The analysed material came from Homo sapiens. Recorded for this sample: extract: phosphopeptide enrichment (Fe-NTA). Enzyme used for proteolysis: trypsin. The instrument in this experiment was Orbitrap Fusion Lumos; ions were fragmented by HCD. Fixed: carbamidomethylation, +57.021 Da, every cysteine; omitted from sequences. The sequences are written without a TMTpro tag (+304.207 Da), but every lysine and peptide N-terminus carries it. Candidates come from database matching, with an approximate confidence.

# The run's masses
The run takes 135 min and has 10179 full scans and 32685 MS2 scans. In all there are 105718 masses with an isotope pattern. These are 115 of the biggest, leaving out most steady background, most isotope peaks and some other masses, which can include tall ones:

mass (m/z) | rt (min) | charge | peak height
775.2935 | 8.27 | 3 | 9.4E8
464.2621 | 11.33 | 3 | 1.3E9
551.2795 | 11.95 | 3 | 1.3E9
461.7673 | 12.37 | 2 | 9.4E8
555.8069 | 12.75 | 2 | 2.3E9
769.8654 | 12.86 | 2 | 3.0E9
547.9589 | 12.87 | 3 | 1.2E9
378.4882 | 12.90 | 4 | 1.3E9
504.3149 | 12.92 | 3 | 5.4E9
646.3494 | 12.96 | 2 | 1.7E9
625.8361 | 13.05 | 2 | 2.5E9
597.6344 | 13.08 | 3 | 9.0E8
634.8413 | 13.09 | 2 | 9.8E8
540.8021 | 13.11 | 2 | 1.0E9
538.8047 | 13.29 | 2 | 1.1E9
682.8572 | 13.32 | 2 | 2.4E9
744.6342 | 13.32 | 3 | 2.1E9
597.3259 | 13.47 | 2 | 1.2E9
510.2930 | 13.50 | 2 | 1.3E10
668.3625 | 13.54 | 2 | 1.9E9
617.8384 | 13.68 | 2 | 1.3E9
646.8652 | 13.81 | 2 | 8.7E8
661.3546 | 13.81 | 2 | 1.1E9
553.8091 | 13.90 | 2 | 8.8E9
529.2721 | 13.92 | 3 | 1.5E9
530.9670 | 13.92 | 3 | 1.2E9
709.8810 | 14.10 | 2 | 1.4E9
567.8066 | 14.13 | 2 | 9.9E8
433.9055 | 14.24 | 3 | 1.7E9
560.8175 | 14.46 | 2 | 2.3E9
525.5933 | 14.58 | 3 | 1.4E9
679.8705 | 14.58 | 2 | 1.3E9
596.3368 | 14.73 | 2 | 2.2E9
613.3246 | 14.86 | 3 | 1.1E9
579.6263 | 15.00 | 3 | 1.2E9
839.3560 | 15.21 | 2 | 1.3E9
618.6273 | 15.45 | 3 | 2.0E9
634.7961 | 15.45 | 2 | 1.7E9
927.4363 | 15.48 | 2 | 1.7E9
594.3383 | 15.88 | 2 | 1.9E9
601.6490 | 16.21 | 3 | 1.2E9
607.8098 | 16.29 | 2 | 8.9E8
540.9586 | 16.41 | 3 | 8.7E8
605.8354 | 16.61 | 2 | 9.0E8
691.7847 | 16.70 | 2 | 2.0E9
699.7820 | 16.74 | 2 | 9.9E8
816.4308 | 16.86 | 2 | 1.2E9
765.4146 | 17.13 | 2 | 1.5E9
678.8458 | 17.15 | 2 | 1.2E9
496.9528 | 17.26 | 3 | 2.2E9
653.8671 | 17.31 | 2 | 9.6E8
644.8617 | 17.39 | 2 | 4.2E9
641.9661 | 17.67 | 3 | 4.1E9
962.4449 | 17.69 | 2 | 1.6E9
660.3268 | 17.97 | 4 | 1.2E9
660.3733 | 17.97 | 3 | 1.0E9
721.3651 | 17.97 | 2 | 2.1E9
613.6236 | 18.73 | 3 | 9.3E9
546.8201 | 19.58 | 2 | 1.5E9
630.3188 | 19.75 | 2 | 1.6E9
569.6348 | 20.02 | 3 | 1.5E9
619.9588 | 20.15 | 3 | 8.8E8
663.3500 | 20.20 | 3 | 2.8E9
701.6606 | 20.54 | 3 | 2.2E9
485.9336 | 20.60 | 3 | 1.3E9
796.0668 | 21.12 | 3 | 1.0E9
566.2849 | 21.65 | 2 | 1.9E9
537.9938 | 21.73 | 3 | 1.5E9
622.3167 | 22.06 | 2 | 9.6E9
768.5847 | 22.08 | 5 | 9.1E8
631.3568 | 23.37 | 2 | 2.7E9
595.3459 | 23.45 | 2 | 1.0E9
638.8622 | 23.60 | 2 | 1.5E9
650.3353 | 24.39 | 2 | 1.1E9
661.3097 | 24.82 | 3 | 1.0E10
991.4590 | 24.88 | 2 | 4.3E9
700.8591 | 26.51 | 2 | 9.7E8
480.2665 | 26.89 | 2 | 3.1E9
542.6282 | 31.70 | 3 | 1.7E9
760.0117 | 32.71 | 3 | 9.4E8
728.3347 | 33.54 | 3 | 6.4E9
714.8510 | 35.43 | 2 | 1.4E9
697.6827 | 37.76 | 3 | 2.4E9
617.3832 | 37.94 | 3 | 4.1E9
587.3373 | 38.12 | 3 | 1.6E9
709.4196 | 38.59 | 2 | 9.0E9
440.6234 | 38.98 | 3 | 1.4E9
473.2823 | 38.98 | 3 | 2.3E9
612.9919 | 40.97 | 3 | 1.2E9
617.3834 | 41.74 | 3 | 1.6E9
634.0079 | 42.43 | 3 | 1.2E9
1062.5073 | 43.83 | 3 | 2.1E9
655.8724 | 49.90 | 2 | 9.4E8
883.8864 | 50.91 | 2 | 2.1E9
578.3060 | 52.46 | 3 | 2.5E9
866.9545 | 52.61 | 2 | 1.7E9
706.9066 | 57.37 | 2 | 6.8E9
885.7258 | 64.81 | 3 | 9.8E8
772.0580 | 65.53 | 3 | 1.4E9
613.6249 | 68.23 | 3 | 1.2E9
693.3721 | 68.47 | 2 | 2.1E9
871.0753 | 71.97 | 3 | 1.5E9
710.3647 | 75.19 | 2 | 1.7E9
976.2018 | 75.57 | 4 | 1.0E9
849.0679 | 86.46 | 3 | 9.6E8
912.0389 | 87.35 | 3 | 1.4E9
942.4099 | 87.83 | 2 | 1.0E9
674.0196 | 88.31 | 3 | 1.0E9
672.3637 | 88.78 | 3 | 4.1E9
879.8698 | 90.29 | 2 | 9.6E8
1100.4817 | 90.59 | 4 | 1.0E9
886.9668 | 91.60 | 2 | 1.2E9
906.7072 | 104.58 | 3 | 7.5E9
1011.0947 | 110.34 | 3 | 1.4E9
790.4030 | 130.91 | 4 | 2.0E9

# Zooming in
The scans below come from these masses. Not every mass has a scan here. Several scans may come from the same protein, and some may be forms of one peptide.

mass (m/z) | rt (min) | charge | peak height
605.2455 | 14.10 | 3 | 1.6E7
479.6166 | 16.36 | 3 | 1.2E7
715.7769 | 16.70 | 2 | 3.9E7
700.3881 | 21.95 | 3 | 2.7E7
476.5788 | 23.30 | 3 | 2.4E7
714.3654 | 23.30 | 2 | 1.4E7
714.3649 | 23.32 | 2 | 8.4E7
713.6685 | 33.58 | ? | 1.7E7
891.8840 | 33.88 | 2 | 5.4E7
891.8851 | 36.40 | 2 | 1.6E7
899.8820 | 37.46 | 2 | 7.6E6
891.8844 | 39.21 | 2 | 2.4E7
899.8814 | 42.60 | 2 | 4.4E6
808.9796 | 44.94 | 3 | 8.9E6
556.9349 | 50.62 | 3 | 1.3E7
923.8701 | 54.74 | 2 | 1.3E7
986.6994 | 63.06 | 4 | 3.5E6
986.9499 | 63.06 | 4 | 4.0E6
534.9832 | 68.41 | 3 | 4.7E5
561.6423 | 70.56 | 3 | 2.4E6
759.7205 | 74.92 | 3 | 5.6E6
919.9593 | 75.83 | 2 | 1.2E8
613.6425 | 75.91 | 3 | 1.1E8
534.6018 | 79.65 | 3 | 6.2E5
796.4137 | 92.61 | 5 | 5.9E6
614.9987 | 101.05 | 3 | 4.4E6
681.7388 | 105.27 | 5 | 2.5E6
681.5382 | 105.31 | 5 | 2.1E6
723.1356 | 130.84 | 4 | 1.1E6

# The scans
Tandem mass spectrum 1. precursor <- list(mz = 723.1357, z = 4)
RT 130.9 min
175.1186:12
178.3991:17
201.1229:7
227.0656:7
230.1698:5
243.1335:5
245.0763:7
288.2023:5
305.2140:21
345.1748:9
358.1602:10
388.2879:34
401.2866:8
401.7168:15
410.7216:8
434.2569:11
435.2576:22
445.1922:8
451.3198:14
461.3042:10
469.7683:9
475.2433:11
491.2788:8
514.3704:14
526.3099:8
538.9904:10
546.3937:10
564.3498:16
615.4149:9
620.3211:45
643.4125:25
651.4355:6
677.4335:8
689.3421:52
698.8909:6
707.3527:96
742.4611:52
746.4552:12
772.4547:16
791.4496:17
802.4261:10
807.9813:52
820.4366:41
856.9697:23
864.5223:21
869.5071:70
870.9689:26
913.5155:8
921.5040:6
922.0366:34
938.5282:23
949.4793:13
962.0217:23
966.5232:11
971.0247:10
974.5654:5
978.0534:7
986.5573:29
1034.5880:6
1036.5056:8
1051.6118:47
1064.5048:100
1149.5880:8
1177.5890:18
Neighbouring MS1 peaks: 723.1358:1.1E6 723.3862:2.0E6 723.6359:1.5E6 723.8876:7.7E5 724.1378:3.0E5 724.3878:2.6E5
Top hit: EGESLEDLMKLS(+79.97)PEELLLR
Match confidence: 99%
Peak assignments: 175.1186 y1, 288.2023 y2, 401.2866 y3, 514.3704 y4, 643.4125 y5, 772.4547 y6, 869.5071 y7, 435.2576 y7++, 1036.5056 y8, 1149.5880 y9, 791.4496 y10++, 856.9697 y11++, 913.5155 y12++, 971.0247 y13++, 434.2569 b1, 491.2788 b2, 620.3211 b3, 707.3527 b4, 820.4366 b5, 949.4793 b6, 1064.5048 b7, 1177.5890 b8, 870.9689 b10++, 938.5282 y8-H3PO4, 469.7683 y8-H3PO4++, 1051.6118 y9-H3PO4, 526.3099 y9-H3PO4++, 742.4611 y10-H3PO4++, 807.9813 y11-H3PO4++, 864.5223 y12-H3PO4++, 922.0366 y13-H3PO4++, 986.5573 y14-H3PO4++, 689.3421 b4-H2O, 802.4261 b5-H2O, 962.0217 b12-H3PO4++, 201.1229 int SL, 227.0656 int ED-H2O, 243.1335 int LE, 245.0763 int ED, 358.1602 int LED, 445.1922 int SLED, 546.3937 int KL, 564.3498 int MK, 677.4335 int LMK, 305.2140 intact tag

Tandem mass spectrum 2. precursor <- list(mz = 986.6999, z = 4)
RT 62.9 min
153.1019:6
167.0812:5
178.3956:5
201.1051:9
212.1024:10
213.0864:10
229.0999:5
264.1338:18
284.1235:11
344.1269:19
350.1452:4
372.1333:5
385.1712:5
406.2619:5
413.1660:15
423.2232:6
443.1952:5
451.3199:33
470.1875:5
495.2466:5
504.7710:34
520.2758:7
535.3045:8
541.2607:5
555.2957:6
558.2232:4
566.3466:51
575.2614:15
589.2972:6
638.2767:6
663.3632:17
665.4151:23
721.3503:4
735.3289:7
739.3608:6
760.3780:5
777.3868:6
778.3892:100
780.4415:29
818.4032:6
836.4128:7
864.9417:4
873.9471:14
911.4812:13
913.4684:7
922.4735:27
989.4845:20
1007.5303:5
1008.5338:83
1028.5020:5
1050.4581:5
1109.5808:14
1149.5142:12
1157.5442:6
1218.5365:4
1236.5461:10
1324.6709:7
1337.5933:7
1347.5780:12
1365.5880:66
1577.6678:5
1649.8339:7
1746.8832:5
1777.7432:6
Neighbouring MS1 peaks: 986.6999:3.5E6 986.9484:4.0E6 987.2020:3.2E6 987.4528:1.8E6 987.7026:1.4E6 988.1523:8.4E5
Top hit: TEQDPNCSEPDAEGVS(+79.97)PPPVESQTPMDVDK
Match confidence: 99%
Peak assignments: 451.3199 y1, 566.3466 y2, 665.4151 y3, 780.4415 y4, 911.4812 y5, 1008.5338 y6, 504.7710 y6++, 1109.5808 y7, 555.2957 y7++, 1324.6709 y9, 1649.8339 y12, 1746.8832 y13, 873.9471 y13++, 922.4735 y14++, 406.2619 b1, 535.3045 b2, 663.3632 b3, 778.3892 b4, 989.4845 b6, 1149.5142 b7, 1236.5461 b8, 1365.5880 b9, 1577.6678 b11, 1777.7432 b13, 864.9417 y13-H2O++, 913.4684 y14-H2O++, 760.3780 b4-H2O, 1218.5365 b8-H2O, 1347.5780 b9-H2O, 1337.5933 a9, 201.1051 int PM-CO, 212.1024 int PN, 213.0864 int DP, 229.0999 int PM, 284.1235 int PDA, 344.1269 int PMD, 372.1333 int PNC, 413.1660 int EPDA, 423.2232 int PPVE, 443.1952 int PMDV, 470.1875 int EQDP, 520.2758 int PPPVE, 541.2607 int PVESQ, 558.2232 int PMDVD

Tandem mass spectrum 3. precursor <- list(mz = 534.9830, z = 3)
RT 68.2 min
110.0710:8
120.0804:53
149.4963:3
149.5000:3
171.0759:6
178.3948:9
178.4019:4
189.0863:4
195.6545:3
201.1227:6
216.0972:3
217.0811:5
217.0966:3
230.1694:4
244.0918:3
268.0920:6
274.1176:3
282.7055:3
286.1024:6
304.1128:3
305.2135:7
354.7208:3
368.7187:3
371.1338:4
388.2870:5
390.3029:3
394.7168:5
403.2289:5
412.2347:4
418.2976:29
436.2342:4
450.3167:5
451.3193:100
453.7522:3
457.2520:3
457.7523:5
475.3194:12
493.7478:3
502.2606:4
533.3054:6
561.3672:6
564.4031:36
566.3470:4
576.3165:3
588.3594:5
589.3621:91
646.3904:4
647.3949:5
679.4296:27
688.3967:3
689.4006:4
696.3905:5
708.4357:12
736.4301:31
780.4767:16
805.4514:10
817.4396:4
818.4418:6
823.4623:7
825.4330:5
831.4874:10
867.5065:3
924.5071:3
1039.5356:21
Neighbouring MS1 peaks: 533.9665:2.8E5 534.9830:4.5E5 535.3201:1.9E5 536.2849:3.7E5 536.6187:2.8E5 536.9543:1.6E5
Top hit: IGNFSTDIK
Match confidence: 99%
Peak assignments: 451.3193 y1, 564.4031 y2, 282.7055 y2++, 679.4296 y3, 780.4767 y4, 867.5065 y5, 418.2976 b1, 475.3194 b2, 589.3621 b3, 736.4301 b4, 823.4623 b5, 924.5071 b6, 1039.5356 b7, 805.4514 b5-H2O, 390.3029 a1, 561.3672 a3, 708.4357 a4, 171.0759 int ST-H2O, 189.0863 int ST, 217.0811 int TD, 286.1024 int STD-H2O, 304.1128 int STD, 120.0804 imm(F), 305.2135 intact tag

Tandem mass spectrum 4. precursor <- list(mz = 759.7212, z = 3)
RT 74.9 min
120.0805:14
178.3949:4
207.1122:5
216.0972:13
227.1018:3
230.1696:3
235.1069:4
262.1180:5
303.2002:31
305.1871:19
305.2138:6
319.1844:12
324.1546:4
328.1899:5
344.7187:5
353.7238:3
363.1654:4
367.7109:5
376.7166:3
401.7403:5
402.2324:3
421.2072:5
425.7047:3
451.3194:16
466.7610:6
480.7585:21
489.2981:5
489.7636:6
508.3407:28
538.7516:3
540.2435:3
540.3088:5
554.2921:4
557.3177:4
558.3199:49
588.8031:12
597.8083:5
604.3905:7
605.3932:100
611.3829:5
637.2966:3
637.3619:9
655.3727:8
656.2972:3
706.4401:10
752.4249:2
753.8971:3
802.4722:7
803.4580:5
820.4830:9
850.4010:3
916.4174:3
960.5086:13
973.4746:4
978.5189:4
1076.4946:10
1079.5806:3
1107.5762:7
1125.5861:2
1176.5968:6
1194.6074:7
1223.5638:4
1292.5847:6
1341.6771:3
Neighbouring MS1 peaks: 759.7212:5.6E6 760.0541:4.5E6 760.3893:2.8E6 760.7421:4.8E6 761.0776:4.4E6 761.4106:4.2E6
Top hit: PSS(+79.97)PPPEFSFNTPGK
Match confidence: 98%
Peak assignments: 451.3194 y1, 508.3407 y2, 605.3932 y3, 303.2002 y3++, 706.4401 y4, 353.7238 y4++, 820.4830 y5, 489.2981 b2, 656.2972 b3, 850.4010 b5, 1076.4946 b7, 1223.5638 b8, 344.7187 y4-H2O++, 802.4722 y5-H2O, 803.4580 y5-NH3, 401.7403 y5-H2O++, 402.2324 y5-NH3++, 753.8971 y11-H2O++, 558.3199 b3-H3PO4, 655.3727 b4-H3PO4, 752.4249 b5-H3PO4, 978.5189 b7-H3PO4, 1125.5861 b8-H3PO4, 1292.5847 b9-H2O, 207.1122 int FS-CO, 216.0972 int NT, 227.1018 int PE, 235.1069 int FS, 262.1180 int FN, 324.1546 int PPE, 363.1654 int FNT, 421.2072 int PPPE, 120.0805 imm(F), 305.2138 intact tag

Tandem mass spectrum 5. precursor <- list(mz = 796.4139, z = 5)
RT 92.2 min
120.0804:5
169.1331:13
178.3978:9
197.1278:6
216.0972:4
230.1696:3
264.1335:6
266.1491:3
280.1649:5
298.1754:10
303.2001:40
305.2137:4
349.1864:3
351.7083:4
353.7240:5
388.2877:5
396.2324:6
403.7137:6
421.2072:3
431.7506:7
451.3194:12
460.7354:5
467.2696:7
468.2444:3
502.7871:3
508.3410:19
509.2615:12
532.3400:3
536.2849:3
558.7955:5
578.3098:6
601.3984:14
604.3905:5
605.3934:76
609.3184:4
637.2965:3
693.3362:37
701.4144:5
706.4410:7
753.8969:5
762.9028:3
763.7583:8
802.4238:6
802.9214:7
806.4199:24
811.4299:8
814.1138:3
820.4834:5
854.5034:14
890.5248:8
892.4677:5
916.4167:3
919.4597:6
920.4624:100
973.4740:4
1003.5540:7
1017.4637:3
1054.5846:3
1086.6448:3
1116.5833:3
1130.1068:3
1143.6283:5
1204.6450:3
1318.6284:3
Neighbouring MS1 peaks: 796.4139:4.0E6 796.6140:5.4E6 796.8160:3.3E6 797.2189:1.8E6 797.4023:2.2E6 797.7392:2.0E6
Relative to scan 4, the neutral mass is about 1700.89 Da heavier. Recurring here: scan 4's y1, y2, y3, y3++, y4, y4++ and y5.
Top hit: GTDDLNPVTSTPAKPSS(+79.97)PPPEFSFNTPGK
Match confidence: 70%
Competing matches: GTDDLNPVTSTPAKPS(+79.97)SPPPEFSFNTPGK (confidence 20%); GTDDLNPVTST(+79.97)PAKPSSPPPEFSFNTPGK (confidence 5%)
The peaks do not settle the modification site.
Peak assignments for the leading candidate: 451.3194 y1, 508.3410 y2, 605.3934 y3, 303.2001 y3++, 706.4410 y4, 353.7240 y4++, 820.4834 y5, 1054.5846 y7, 762.9028 y11++, 811.4299 y12++, 802.4238 y16+++, 578.3098 b3, 693.3362 b4, 806.4199 b5, 920.4624 b6, 1116.5833 b8, 1003.5540 b14++, 753.8969 y11-H2O++, 802.9214 y12-NH3++, 1130.1068 b17-H3PO4++, 892.4677 a6, 169.1331 int PV-CO, 197.1278 int PV, 216.0972 int NT, 280.1649 int PVT-H2O, 298.1754 int PVT, 421.2072 int PPPE, 601.3984 int PAK, 120.0804 imm(F), 305.2137 intact tag

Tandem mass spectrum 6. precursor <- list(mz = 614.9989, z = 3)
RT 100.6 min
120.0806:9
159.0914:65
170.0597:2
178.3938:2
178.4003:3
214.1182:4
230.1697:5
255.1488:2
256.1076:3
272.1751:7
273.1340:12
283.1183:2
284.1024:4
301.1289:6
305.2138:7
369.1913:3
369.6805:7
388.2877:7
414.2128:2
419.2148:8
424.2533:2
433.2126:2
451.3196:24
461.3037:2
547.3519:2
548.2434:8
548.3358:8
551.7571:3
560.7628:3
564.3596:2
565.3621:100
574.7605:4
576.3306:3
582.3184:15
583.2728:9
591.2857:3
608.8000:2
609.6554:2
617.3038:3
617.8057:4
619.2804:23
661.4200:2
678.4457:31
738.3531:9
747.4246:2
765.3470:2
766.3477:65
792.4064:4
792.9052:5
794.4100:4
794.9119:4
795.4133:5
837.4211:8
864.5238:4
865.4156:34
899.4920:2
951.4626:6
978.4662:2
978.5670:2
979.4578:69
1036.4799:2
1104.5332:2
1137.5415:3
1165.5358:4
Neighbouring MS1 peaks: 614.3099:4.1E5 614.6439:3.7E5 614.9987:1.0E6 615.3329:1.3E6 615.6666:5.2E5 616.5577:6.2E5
Top hit: Y(+79.97)AFVNWINK
Match confidence: 99%
Peak assignments: 451.3196 y1, 565.3621 y2, 678.4457 y3, 864.5238 y4, 978.5670 y5, 548.2434 b1, 619.2804 b2, 766.3477 b3, 865.4156 b4, 979.4578 b5, 1165.5358 b6, 547.3519 y2-H2O, 548.3358 y2-NH3, 661.4200 y3-NH3, 424.2533 y4-NH3++, 591.2857 a2, 738.3531 a3, 837.4211 a4, 951.4626 a5, 1137.5415 a6, 214.1182 int VN, 273.1340 int NW-CO, 301.1289 int NW, 414.2128 int NWI, 120.0806 imm(F), 159.0914 imm(W), 305.2138 intact tag

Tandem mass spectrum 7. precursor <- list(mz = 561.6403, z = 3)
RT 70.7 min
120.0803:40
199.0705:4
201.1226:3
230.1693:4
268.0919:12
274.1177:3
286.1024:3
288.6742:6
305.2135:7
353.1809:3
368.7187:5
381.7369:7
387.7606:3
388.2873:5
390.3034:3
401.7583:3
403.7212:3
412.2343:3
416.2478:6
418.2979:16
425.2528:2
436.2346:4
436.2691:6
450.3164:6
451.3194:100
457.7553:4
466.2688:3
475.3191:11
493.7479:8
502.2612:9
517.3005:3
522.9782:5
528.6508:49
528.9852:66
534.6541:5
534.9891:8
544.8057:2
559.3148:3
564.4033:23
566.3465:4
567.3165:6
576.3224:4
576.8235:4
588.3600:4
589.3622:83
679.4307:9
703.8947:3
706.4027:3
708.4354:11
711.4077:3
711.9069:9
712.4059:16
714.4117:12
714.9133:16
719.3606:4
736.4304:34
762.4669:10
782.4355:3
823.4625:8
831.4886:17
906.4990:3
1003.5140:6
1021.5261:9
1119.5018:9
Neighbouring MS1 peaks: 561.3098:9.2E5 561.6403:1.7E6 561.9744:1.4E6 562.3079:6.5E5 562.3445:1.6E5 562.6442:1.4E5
Against scan 3, this peptide measures about 79.97 Da heavier. The peaks in common include scan 3's b1, b2, b3, b4, b5, y1, y2 and y3. Moved by the same mass: that scan's b7 to 1119.5018.
Top hit: IGNFST(+79.97)DIK
Match confidence: 99%
Peak assignments: 451.3194 y1, 564.4033 y2, 679.4307 y3, 418.2979 b1, 475.3191 b2, 589.3622 b3, 736.4304 b4, 823.4625 b5, 1119.5018 b7, 762.4669 y4-H3PO4, 381.7369 y4-H3PO4++, 425.2528 y5-H3PO4++, 906.4990 b6-H3PO4, 1021.5261 b7-H3PO4, 390.3034 a1, 708.4354 a4, 120.0803 imm(F), 305.2135 intact tag

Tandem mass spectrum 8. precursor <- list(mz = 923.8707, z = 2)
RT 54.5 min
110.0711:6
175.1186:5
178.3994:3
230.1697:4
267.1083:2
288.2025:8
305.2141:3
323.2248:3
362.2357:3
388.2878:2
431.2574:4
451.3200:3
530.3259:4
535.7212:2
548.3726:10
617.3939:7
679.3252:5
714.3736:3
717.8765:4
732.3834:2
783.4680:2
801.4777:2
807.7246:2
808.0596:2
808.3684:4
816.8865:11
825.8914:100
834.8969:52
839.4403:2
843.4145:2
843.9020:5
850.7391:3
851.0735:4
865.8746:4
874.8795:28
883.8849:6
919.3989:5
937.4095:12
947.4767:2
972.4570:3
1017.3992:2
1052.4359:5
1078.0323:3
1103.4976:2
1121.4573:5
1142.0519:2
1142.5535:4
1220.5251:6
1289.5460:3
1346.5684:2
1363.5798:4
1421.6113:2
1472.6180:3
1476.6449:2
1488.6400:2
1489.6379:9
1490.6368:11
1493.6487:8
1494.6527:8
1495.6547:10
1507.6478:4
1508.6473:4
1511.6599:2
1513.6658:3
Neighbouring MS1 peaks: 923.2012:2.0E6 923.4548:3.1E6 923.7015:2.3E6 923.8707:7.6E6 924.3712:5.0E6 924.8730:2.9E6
Top hit: GS(+79.97)VS(+79.97)DEEMMELR
Match confidence: 99%
Peak assignments: 175.1186 y1, 288.2025 y2, 679.3252 y5, 808.3684 y6, 937.4095 y7, 1052.4359 y8, 362.2357 b1, 919.3989 y7-H2O, 1121.4573 y9-H3PO4, 1220.5251 y10-H3PO4, 431.2574 b2-H3PO4, 530.3259 b3-H3PO4, 874.8795 precursor-H3PO4++, 305.2141 intact tag

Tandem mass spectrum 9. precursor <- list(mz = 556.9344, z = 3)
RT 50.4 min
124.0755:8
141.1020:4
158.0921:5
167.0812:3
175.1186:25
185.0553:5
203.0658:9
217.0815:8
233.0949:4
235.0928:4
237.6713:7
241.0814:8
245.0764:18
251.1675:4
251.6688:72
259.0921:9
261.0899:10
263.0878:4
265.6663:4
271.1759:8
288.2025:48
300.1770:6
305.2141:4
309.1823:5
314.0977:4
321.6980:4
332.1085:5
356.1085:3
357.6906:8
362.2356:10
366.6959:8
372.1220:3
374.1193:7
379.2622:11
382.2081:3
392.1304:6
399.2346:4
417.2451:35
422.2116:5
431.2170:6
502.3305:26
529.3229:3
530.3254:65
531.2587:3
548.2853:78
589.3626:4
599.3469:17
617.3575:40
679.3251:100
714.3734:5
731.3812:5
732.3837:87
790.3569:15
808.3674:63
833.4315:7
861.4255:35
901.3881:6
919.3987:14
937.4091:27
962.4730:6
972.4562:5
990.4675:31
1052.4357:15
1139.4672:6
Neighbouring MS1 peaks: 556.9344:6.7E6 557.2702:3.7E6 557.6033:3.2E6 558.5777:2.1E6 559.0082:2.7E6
Compared with scan 8, this peptide measures about 177.95 Da lighter. Recurring here: that scan's b1, y1, y2, y5, y6, y7 and y8.
Top hit: GS(-18.01)VSDEEMMELR
Match confidence: 90%
Peak assignments: 175.1186 y1, 288.2025 y2, 417.2451 y3, 548.2853 y4, 679.3251 y5, 808.3674 y6, 937.4091 y7, 1052.4357 y8, 1139.4672 y9, 362.2356 b1, 530.3254 b3, 617.3575 b4, 732.3837 b5, 861.4255 b6, 990.4675 b7, 158.0921 y1-NH3, 271.1759 y2-NH3, 399.2346 y3-H2O, 531.2587 y4-NH3, 790.3569 y6-H2O, 919.3987 y7-H2O, 599.3469 b4-H2O, 714.3734 b5-H2O, 972.4562 b7-H2O, 502.3305 a3, 589.3626 a4, 833.4315 a6, 962.4730 a7, 185.0553 int SD-H2O, 203.0658 int SD, 217.0815 int DE-CO, 233.0949 int EM-CO, 235.0928 int MM-CO, 241.0814 int EE-H2O, 245.0764 int DE, 259.0921 int EE, 261.0899 int EM, 263.0878 int MM, 314.0977 int SDE-H2O, 332.1085 int SDE, 356.1085 int DEE-H2O, 374.1193 int DEE, 392.1304 int EMM, 305.2141 intact tag

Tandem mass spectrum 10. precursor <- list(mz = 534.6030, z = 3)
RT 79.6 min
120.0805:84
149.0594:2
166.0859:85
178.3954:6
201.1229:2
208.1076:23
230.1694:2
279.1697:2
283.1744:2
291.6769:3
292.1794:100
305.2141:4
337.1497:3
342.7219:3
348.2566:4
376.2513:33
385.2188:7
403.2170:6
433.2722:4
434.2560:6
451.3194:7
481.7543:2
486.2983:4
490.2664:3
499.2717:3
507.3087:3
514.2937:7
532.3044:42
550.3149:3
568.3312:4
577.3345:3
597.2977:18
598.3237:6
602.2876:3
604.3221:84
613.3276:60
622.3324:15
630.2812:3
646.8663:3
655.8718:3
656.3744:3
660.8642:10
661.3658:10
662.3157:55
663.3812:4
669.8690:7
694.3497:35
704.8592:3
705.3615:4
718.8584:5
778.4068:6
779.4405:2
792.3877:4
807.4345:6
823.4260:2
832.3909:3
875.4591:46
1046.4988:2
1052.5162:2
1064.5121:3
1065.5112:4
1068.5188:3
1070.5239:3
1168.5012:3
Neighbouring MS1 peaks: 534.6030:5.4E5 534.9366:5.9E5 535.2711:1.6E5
Top hit: ASS(+79.97)PPDRIDIF
Match confidence: 60%
Competing matches: AS(+79.97)SPPDRIDIF (confidence 35%)
The peaks do not settle the modification site.
Peak assignments for the leading candidate: 166.0859 y1, 279.1697 y2, 663.3812 y5, 778.4068 y6, 875.4591 y7, 376.2513 b1, 630.2812 b3, 662.3157 b9++, 718.8584 b10++, 532.3044 b3-H3PO4, 499.2717 b7-H3PO4++, 613.3276 b9-H3PO4++, 669.8690 b10-H3PO4++, 348.2566 a1, 602.2876 a3, 385.2188 int DRI, 597.2977 int PDRID, 694.3497 int PPDRID, 120.0805 imm(F), 305.2141 intact tag

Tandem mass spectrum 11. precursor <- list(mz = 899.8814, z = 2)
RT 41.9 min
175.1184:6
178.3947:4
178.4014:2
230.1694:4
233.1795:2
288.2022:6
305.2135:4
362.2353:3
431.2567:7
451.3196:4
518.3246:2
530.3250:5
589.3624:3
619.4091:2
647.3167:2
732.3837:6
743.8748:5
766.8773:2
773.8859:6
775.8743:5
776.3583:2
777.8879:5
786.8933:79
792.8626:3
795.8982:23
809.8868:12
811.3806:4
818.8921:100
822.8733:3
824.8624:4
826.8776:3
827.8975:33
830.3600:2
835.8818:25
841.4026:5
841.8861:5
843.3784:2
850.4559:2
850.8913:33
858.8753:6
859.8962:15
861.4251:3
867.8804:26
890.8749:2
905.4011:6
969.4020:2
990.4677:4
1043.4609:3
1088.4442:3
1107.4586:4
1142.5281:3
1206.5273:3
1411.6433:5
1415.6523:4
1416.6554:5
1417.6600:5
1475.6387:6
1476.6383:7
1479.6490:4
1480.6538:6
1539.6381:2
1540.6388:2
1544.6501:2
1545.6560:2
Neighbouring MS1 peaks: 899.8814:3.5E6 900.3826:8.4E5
Against scan 8, the neutral mass is about 47.98 Da lighter. Recurring here: scan 8's b1, y1 and y2.
Top hit: GS(+79.97)VSDEEM(+15.99)M(+15.99)ELR
Match confidence: 85%
Peak assignments: 175.1184 y1, 288.2022 y2, 969.4020 y7, 362.2353 b1, 830.3600 b5, 1088.4442 b7, 647.3167 y5-CH4SO, 776.3583 y6-CH4SO, 905.4011 y7-CH4SO, 1107.4586 y9-CH4SO, 1206.5273 y10-CH4SO, 431.2567 b2-H3PO4, 530.3250 b3-H3PO4, 732.3837 b5-H3PO4, 861.4251 b6-H3PO4, 990.4677 b7-H3PO4, 850.8913 precursor-H3PO4++, 867.8804 precursor-CH4SO++, 890.8749 precursor-H2O++, 305.2135 intact tag

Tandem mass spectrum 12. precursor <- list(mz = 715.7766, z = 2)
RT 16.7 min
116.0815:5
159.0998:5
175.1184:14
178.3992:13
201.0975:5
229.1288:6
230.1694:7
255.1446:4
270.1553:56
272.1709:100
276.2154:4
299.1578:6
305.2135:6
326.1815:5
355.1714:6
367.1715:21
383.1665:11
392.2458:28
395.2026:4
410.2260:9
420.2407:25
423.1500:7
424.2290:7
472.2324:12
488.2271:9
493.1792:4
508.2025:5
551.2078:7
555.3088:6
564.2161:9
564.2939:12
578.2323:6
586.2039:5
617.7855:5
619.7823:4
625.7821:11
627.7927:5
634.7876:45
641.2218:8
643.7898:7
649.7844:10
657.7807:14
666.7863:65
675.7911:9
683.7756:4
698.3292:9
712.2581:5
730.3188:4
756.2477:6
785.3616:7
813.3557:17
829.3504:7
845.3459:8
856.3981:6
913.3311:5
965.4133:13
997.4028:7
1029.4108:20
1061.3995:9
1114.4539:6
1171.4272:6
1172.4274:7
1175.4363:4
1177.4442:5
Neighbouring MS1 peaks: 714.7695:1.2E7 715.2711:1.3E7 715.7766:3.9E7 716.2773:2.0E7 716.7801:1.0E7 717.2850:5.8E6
Top hit: no reliable match

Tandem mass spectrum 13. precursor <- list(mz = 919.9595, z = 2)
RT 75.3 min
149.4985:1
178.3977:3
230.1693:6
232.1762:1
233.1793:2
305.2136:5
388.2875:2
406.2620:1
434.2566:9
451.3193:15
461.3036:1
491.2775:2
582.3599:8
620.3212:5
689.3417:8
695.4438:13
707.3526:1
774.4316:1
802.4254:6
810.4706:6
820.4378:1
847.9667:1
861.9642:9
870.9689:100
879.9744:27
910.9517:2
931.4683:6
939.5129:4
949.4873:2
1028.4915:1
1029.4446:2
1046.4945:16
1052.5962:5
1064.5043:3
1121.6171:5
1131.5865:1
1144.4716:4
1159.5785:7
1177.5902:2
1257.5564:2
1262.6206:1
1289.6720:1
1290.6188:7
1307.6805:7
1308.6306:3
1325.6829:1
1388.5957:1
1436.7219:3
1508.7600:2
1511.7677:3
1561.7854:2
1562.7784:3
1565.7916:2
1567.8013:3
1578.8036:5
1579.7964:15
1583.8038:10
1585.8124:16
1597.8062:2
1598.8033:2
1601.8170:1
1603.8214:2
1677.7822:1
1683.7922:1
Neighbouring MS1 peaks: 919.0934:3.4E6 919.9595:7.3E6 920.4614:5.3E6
Compared with scan 1, this peptide measures about 1050.61 Da lighter. The peaks in common include that scan's b1, b2 and b3.
Top hit: EGES(+79.97)LEDLMK
Match confidence: 99%
Peak assignments: 451.3193 y1, 582.3599 y2, 695.4438 y3, 810.4706 y4, 939.5129 y5, 1052.5962 y6, 434.2566 b1, 491.2775 b2, 620.3212 b3, 1029.4446 b6, 1144.4716 b7, 1257.5564 b8, 1388.5957 b9, 1121.6171 y7-H3PO4, 1307.6805 y9-H3PO4, 689.3417 b4-H3PO4, 802.4254 b5-H3PO4, 931.4683 b6-H3PO4, 1046.4945 b7-H3PO4, 1159.5785 b8-H3PO4, 1290.6188 b9-H3PO4, 406.2620 a1, 870.9689 precursor-H3PO4++, 910.9517 precursor-H2O++, 305.2136 intact tag

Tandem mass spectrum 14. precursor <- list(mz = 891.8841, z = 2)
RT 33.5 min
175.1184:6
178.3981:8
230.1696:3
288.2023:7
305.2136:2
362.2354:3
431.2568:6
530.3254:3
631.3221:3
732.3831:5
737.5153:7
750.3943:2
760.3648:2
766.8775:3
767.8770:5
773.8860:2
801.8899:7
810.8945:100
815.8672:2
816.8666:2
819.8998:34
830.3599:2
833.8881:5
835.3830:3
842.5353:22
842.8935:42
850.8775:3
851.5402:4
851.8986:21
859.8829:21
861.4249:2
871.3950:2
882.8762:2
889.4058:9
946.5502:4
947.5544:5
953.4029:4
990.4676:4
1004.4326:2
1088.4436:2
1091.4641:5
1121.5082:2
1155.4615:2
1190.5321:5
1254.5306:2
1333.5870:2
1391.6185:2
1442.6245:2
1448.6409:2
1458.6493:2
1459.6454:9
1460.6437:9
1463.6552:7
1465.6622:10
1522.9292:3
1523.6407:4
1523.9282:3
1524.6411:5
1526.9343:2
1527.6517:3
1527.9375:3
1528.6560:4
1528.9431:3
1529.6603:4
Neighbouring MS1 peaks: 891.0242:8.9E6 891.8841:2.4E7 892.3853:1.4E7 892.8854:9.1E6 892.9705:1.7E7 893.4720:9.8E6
Against scan 11, this peptide measures about 15.99 Da lighter. Shared peaks include that scan's b1, b5, b7, y1 and y2. Shifted by that mass: that scan's y7 to 953.4029.
Top hit: GS(+79.97)VSDEEMM(+15.99)ELR
Match confidence: 90%
Competing matches: GS(+79.97)VSDEEM(+15.99)MELR (confidence 5%)
The peaks do not settle the modification site.
Peak assignments for the leading candidate: 175.1184 y1, 288.2023 y2, 953.4029 y7, 1155.4615 y9, 1254.5306 y10, 362.2354 b1, 830.3599 b5, 1088.4436 b7, 631.3221 y5-CH4SO, 760.3648 y6-CH4SO, 889.4058 y7-CH4SO, 1004.4326 y8-CH4SO, 1091.4641 y9-CH4SO, 1190.5321 y10-CH4SO, 431.2568 b2-H3PO4, 530.3254 b3-H3PO4, 732.3831 b5-H3PO4, 861.4249 b6-H3PO4, 990.4676 b7-H3PO4, 1121.5082 b8-H3PO4, 842.8935 precursor-H3PO4++, 859.8829 precursor-CH4SO++, 882.8762 precursor-H2O++, 305.2136 intact tag

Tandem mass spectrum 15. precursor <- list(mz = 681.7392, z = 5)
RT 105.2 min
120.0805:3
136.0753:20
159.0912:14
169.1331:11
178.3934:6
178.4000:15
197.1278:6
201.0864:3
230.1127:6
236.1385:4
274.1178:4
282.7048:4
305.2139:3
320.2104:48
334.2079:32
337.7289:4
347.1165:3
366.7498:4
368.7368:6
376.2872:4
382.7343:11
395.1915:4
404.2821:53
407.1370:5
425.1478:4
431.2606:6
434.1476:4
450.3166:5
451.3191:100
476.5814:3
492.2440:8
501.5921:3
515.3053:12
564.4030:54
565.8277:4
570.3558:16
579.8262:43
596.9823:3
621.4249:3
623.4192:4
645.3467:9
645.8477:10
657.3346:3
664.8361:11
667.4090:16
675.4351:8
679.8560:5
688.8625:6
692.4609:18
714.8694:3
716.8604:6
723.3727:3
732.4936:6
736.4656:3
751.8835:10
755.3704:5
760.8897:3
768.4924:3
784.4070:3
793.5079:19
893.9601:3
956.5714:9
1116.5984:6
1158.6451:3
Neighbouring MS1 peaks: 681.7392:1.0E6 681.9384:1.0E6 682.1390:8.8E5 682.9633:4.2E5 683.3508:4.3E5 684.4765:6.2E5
Top hit: VPS(+79.97)PPPPAEMSSGPVAESWCYTQIK selected as M+1
Match confidence: 90%
Peak assignments: 451.3191 y1, 564.4030 y2, 282.7048 y2++, 692.4609 y3, 793.5079 y4, 956.5714 y5, 1116.5984 y6, 404.2821 b1, 675.4351 y3-NH3, 570.3558 b3-H3PO4, 667.4090 b4-H3PO4, 1158.6451 b9-H3PO4, 376.2872 a1, 169.1331 int PV-CO, 197.1278 int PV, 201.0864 int AE, 230.1127 int TQ, 274.1178 int SW, 347.1165 int WC, 395.1915 int PPAE, 407.1370 int CYT-H2O, 425.1478 int CYT, 434.1476 int SWC, 492.2440 int PPPAE, 136.0753 imm(Y), 159.0912 imm(W), 305.2139 intact tag

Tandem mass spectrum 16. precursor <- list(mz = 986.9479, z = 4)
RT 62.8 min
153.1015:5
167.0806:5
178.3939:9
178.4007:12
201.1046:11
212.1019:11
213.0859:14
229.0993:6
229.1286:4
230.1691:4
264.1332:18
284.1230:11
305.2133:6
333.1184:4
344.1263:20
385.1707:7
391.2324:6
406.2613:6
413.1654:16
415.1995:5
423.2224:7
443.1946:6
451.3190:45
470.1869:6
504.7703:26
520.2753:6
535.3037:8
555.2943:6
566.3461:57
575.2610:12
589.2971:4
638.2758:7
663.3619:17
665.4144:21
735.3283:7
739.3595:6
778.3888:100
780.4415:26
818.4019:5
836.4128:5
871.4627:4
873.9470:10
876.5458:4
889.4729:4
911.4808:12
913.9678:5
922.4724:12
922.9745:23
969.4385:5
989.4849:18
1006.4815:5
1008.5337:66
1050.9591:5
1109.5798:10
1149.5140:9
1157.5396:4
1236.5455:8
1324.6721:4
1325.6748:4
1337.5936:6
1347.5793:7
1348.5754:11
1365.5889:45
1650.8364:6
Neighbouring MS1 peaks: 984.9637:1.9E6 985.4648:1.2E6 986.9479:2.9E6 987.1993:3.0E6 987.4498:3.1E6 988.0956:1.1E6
Top hit: TEQDPNCSEPDAEGVS(+79.97)PPPVESQTPMDVDK selected as M+1
Match confidence: 98%
Peak assignments: 451.3190 y1, 566.3461 y2, 665.4144 y3, 780.4415 y4, 911.4808 y5, 1008.5337 y6, 504.7703 y6++, 1109.5798 y7, 555.2943 y7++, 1324.6721 y9, 873.9470 y13++, 922.4724 y14++, 406.2613 b1, 535.3037 b2, 663.3619 b3, 778.3888 b4, 989.4849 b6, 1149.5140 b7, 1236.5455 b8, 1365.5889 b9, 913.9678 y14-NH3++, 1347.5793 b9-H2O, 1337.5936 a9, 201.1046 int PM-CO, 212.1019 int PN, 213.0859 int DP, 229.0993 int PM, 284.1230 int PDA, 344.1263 int PMD, 391.2324 int PPPV, 413.1654 int EPDA, 423.2224 int PPVE, 443.1946 int PMDV, 470.1869 int EQDP, 520.2753 int PPPVE, 305.2133 intact tag, 922.9745 y14++ isotope, 1325.6748 y9 isotope, 1348.5754 b9-H2O isotope

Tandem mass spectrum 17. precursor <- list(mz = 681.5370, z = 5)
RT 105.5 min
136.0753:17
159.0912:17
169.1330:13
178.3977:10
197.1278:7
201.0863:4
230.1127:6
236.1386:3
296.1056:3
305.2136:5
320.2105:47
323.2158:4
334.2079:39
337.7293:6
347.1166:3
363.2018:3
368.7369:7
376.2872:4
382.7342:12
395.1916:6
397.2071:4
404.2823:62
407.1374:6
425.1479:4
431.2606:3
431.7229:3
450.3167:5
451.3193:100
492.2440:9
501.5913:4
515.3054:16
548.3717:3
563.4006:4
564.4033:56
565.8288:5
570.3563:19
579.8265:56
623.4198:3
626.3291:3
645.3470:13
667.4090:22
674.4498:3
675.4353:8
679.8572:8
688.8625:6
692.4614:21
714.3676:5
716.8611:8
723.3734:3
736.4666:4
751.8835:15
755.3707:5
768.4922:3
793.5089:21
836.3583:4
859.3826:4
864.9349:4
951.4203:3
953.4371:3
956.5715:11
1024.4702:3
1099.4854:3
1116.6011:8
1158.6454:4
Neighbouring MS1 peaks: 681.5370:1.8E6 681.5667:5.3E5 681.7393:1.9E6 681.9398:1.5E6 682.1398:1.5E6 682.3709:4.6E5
Top hit: VPS(+79.97)PPPPAEMSSGPVAESWCYTQIK
Match confidence: 90%
Peak assignments: 451.3193 y1, 564.4033 y2, 692.4614 y3, 793.5089 y4, 956.5715 y5, 1116.6011 y6, 404.2823 b1, 674.4498 y3-H2O, 675.4353 y3-NH3, 570.3563 b3-H3PO4, 667.4090 b4-H3PO4, 1158.6454 b9-H3PO4, 376.2872 a1, 169.1330 int PV-CO, 197.1278 int PV, 201.0863 int AE, 230.1127 int TQ, 347.1166 int WC, 363.2018 int PPPA, 395.1916 int PPAE, 397.2071 int PVAE, 407.1374 int CYT-H2O, 425.1479 int CYT, 492.2440 int PPPAE, 136.0753 imm(Y), 159.0912 imm(W), 305.2136 intact tag

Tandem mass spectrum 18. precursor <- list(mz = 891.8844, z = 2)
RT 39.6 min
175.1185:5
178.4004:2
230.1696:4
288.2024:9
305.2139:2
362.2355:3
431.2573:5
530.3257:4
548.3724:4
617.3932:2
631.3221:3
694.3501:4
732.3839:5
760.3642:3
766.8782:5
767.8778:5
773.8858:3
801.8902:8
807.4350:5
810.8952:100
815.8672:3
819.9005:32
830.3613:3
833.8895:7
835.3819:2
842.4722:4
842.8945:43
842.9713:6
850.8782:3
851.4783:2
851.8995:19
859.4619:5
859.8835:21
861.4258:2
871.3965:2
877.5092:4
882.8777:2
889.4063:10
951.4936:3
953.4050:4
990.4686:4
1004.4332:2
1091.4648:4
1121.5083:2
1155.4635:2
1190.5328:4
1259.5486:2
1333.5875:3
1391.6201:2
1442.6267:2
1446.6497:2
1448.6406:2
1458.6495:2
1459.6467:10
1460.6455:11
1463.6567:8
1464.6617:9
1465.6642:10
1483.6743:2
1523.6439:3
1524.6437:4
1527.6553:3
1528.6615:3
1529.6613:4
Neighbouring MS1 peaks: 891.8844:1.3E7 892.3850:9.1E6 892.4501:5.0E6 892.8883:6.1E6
Same precursor as scan 14, but 6 min later. Shared peaks include that scan's b1, b5, y1, y2, y7 and y9.
Top hit: GS(+79.97)VSDEEMM(+15.99)ELR
Match confidence: 90%
Competing matches: GS(+79.97)VSDEEM(+15.99)MELR (confidence 5%)
The peaks do not settle the modification site.
Peak assignments for the leading candidate: 175.1185 y1, 288.2024 y2, 953.4050 y7, 1155.4635 y9, 362.2355 b1, 830.3613 b5, 631.3221 y5-CH4SO, 760.3642 y6-CH4SO, 889.4063 y7-CH4SO, 1004.4332 y8-CH4SO, 1091.4648 y9-CH4SO, 1190.5328 y10-CH4SO, 431.2573 b2-H3PO4, 530.3257 b3-H3PO4, 732.3839 b5-H3PO4, 861.4258 b6-H3PO4, 990.4686 b7-H3PO4, 1121.5083 b8-H3PO4, 842.8945 precursor-H3PO4++, 859.8835 precursor-CH4SO++, 882.8777 precursor-H2O++, 305.2139 intact tag

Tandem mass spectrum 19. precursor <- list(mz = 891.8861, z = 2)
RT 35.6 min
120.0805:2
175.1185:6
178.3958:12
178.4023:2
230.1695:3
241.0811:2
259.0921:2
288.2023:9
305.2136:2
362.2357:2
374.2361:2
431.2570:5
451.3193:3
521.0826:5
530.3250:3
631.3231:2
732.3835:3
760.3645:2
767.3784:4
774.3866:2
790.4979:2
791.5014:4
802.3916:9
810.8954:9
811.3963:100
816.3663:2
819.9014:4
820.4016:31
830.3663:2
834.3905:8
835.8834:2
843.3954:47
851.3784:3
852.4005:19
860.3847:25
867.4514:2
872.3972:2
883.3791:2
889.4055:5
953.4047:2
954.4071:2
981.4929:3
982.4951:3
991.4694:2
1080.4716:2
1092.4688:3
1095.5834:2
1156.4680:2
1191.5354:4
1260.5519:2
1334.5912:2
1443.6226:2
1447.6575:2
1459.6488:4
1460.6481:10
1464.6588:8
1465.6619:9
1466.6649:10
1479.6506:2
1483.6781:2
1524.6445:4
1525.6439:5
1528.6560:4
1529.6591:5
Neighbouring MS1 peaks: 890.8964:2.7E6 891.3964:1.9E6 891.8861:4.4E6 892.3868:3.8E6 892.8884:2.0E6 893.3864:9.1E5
Same precursor as scan 18, but 4 min earlier. A modification may sit on another residue here, which would move the fragments between the two sites. Shared peaks include that scan's b1, b5, y1, y2 and y7.
Top hit: GS(+79.97)VSDEEM(+15.99)MELR
Match confidence: 80%
Competing matches: GSVS(+79.97)DEEM(+15.99)MELR (confidence 5%)
The peaks do not settle the modification site.
Peak assignments for the leading candidate: 175.1185 y1, 288.2023 y2, 953.4047 y7, 362.2357 b1, 830.3663 b5, 631.3231 y5-CH4SO, 760.3645 y6-CH4SO, 889.4055 y7-CH4SO, 431.2570 b2-H3PO4, 530.3250 b3-H3PO4, 732.3835 b5-H3PO4, 305.2136 intact tag

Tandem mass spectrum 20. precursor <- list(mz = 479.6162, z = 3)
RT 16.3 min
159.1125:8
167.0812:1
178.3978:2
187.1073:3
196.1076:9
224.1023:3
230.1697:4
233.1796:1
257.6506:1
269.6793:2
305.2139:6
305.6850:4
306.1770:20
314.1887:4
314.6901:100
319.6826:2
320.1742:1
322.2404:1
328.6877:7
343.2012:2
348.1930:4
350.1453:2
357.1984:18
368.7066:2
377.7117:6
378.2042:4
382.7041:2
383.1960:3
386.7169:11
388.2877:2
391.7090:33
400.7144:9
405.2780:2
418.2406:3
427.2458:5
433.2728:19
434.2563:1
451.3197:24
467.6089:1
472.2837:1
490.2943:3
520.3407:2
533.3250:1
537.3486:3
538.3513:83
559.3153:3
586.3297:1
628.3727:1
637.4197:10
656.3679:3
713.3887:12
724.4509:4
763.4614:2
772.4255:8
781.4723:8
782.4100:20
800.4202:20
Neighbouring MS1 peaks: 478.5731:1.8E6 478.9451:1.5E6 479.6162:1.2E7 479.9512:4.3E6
Top hit: QGS(-18.01)PGSVSK
Match confidence: 90%
Peak assignments: 451.3197 y1, 538.3513 y2, 269.6793 y2++, 637.4197 y3, 724.4509 y4, 781.4723 y5, 433.2728 b1, 490.2943 b2, 559.3153 b3, 656.3679 b4, 713.3887 b5, 800.4202 b6, 520.3407 y2-H2O, 763.4614 y5-H2O, 472.2837 b2-H2O, 782.4100 b6-H2O, 405.2780 a1, 628.3727 a4, 772.4255 a6, 159.1125 int SV-CO, 167.0812 int S(-18.01)P, 187.1073 int SV, 224.1023 int GS(-18.01)P, 305.2139 intact tag

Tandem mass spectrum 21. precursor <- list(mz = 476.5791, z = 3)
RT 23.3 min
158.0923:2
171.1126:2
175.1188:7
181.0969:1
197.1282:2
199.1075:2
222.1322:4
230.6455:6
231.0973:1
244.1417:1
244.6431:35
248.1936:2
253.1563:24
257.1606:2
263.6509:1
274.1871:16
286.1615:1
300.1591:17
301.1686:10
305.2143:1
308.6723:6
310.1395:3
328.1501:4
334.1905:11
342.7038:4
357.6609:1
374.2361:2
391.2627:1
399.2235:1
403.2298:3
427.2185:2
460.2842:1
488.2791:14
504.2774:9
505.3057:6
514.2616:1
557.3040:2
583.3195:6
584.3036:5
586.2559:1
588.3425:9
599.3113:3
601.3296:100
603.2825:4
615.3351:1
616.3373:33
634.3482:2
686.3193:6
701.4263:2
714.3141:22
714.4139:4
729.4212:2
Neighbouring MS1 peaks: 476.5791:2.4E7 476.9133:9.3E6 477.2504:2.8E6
Top hit: S(+79.97)NQIPTEVR
Match confidence: 99%
Peak assignments: 175.1188 y1, 274.1871 y2, 403.2298 y3, 504.2774 y4, 601.3296 y5, 301.1686 y5++, 714.4139 y6, 586.2559 b2, 714.3141 b3, 158.0923 y1-NH3, 257.1606 y2-NH3, 583.3195 y5-H2O, 584.3036 y5-NH3, 488.2791 b2-H3PO4, 616.3373 b3-H3PO4, 729.4212 b4-H3PO4, 686.3193 a3, 171.1126 int PT-CO, 181.0969 int PT-H2O, 199.1075 int PT, 231.0973 int TE, 310.1395 int PTE-H2O, 328.1501 int PTE, 427.2185 int PTEV, 305.2143 intact tag

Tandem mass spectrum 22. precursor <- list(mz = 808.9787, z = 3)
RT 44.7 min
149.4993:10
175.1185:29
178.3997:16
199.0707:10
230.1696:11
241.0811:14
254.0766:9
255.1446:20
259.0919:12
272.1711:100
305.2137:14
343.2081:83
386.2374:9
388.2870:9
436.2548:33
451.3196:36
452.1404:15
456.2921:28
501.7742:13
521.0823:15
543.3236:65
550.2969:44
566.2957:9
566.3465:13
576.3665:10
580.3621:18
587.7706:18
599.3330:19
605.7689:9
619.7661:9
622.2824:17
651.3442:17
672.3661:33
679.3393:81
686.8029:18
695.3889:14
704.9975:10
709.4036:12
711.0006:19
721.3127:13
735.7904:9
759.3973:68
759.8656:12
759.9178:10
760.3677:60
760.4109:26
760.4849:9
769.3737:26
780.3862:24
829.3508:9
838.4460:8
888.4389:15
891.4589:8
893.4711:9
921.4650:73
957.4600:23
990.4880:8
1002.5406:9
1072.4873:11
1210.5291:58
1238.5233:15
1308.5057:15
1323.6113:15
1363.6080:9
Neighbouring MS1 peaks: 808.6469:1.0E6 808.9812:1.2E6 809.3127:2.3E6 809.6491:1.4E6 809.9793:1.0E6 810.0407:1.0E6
Top hit: MNEEIS(+79.97)S(+79.97)DS(+79.97)ESESLAPR
Match confidence: 98%
Peak assignments: 175.1185 y1, 272.1711 y2, 343.2081 y3, 456.2921 y4, 543.3236 y5, 672.3661 y6, 759.3973 y7, 888.4389 y8, 436.2548 b1, 550.2969 b2, 679.3393 b3, 921.4650 b5, 255.1446 y2-NH3, 957.4600 y9-H3PO4, 1072.4873 y10-H3PO4, 990.4880 b6-H3PO4, 651.3442 a3, 893.4711 a5, 241.0811 int EE-H2O, 259.0919 int EE, 305.2137 intact tag

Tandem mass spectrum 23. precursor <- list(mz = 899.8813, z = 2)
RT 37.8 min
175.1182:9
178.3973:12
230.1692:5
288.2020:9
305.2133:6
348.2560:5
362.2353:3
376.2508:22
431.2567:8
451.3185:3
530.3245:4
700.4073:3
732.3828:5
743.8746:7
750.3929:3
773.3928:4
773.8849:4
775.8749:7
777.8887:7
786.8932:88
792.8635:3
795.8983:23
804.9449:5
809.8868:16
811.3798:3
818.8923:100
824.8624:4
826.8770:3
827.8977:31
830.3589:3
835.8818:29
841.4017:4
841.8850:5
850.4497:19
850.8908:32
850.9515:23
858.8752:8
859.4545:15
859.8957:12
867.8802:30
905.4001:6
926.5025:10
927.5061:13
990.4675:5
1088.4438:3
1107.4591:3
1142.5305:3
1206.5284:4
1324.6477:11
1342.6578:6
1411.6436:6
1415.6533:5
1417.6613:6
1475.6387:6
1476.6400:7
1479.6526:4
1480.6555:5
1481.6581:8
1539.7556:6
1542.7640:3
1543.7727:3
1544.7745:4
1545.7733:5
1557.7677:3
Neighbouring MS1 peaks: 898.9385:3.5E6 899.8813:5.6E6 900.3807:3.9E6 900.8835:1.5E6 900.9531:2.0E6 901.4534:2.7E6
The same precursor as scan 11, but 4 min earlier. Recurring here: scan 11's b1, b5, b7, y1 and y2.
Top hit: GS(+79.97)VSDEEM(+15.99)M(+15.99)ELR
Match confidence: 85%
Peak assignments: 175.1182 y1, 288.2020 y2, 362.2353 b1, 830.3589 b5, 1088.4438 b7, 905.4001 y7-CH4SO, 1107.4591 y9-CH4SO, 1206.5284 y10-CH4SO, 431.2567 b2-H3PO4, 530.3245 b3-H3PO4, 732.3828 b5-H3PO4, 990.4675 b7-H3PO4, 850.8908 precursor-H3PO4++, 867.8802 precursor-CH4SO++, 305.2133 intact tag

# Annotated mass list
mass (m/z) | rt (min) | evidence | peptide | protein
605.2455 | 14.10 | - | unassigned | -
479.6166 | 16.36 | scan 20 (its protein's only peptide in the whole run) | QGS(-18.01)PGSVSK | IGF2BP3 (rests on one peptide)
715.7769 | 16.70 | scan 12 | unassigned | -
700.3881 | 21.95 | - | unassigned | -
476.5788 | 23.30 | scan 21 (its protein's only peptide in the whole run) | S(+79.97)NQIPTEVR | FUNDC2 (rests on one peptide)
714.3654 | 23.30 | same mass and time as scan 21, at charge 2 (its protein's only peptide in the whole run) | S(+79.97)NQIPTEVR | FUNDC2 (rests on one peptide)
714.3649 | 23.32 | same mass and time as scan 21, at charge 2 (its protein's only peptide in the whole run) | S(+79.97)NQIPTEVR | FUNDC2 (rests on one peptide)
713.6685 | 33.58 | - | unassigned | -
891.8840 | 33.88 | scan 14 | GS(+79.97)VSDEEMM(+15.99)ELR (site uncertain) | LCP1
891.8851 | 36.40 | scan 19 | GS(+79.97)VSDEEM(+15.99)MELR (site uncertain) | LCP1
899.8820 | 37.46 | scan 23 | GS(+79.97)VSDEEM(+15.99)M(+15.99)ELR | LCP1
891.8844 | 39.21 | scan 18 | GS(+79.97)VSDEEMM(+15.99)ELR (site uncertain) | LCP1
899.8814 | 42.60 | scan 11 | GS(+79.97)VSDEEM(+15.99)M(+15.99)ELR | LCP1
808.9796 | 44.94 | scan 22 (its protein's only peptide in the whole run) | MNEEIS(+79.97)S(+79.97)DS(+79.97)ESESLAPR | RRP9 (rests on one peptide)
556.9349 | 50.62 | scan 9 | GS(-18.01)VSDEEMMELR | LCP1
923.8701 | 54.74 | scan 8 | GS(+79.97)VS(+79.97)DEEMMELR | LCP1
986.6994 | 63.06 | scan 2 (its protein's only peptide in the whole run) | TEQDPNCSEPDAEGVS(+79.97)PPPVESQTPMDVDK | PKNOX1 (rests on one peptide)
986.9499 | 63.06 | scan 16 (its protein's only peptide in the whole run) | TEQDPNCSEPDAEGVS(+79.97)PPPVESQTPMDVDK selected as M+1 | PKNOX1 (rests on one peptide)
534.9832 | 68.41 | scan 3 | IGNFSTDIK | LCP1
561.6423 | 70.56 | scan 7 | IGNFST(+79.97)DIK | LCP1
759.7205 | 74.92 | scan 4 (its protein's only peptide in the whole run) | PSS(+79.97)PPPEFSFNTPGK | SLC30A6 (rests on one peptide)
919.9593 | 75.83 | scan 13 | EGES(+79.97)LEDLMK | LCP1
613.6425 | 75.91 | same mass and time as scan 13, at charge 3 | EGES(+79.97)LEDLMK | LCP1
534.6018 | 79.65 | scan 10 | ASS(+79.97)PPDRIDIF (site uncertain) | ARGLU1
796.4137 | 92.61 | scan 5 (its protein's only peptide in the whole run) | GTDDLNPVTSTPAKPSS(+79.97)PPPEFSFNTPGK (site uncertain) | SLC30A6 (rests on one peptide)
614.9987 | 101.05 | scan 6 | Y(+79.97)AFVNWINK | LCP1 (or a close relative)
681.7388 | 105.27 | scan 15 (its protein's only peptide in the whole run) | VPS(+79.97)PPPPAEMSSGPVAESWCYTQIK selected as M+1 | SPOP (rests on one peptide)
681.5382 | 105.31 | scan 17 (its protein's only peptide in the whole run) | VPS(+79.97)PPPPAEMSSGPVAESWCYTQIK | SPOP (rests on one peptide)
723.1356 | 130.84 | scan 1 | EGESLEDLMKLS(+79.97)PEELLLR | LCP1

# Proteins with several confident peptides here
- Scans 1, 3, 6, 7, 8, 9, 11, 13, 14, 18, 19 and 23: 5 peptides of Plastin-2 (LCP1, P13796). These scans cover residues 4-15, 124-132, 254-272 and 286-294 of its 627 residues. 1 of the peptides could also come from a close relative.
- Scans 4 and 5: 2 peptides of Zinc transporter 6 (SLC30A6, Q6NXT4). These scans cover residues 366-394 of its 461 residues.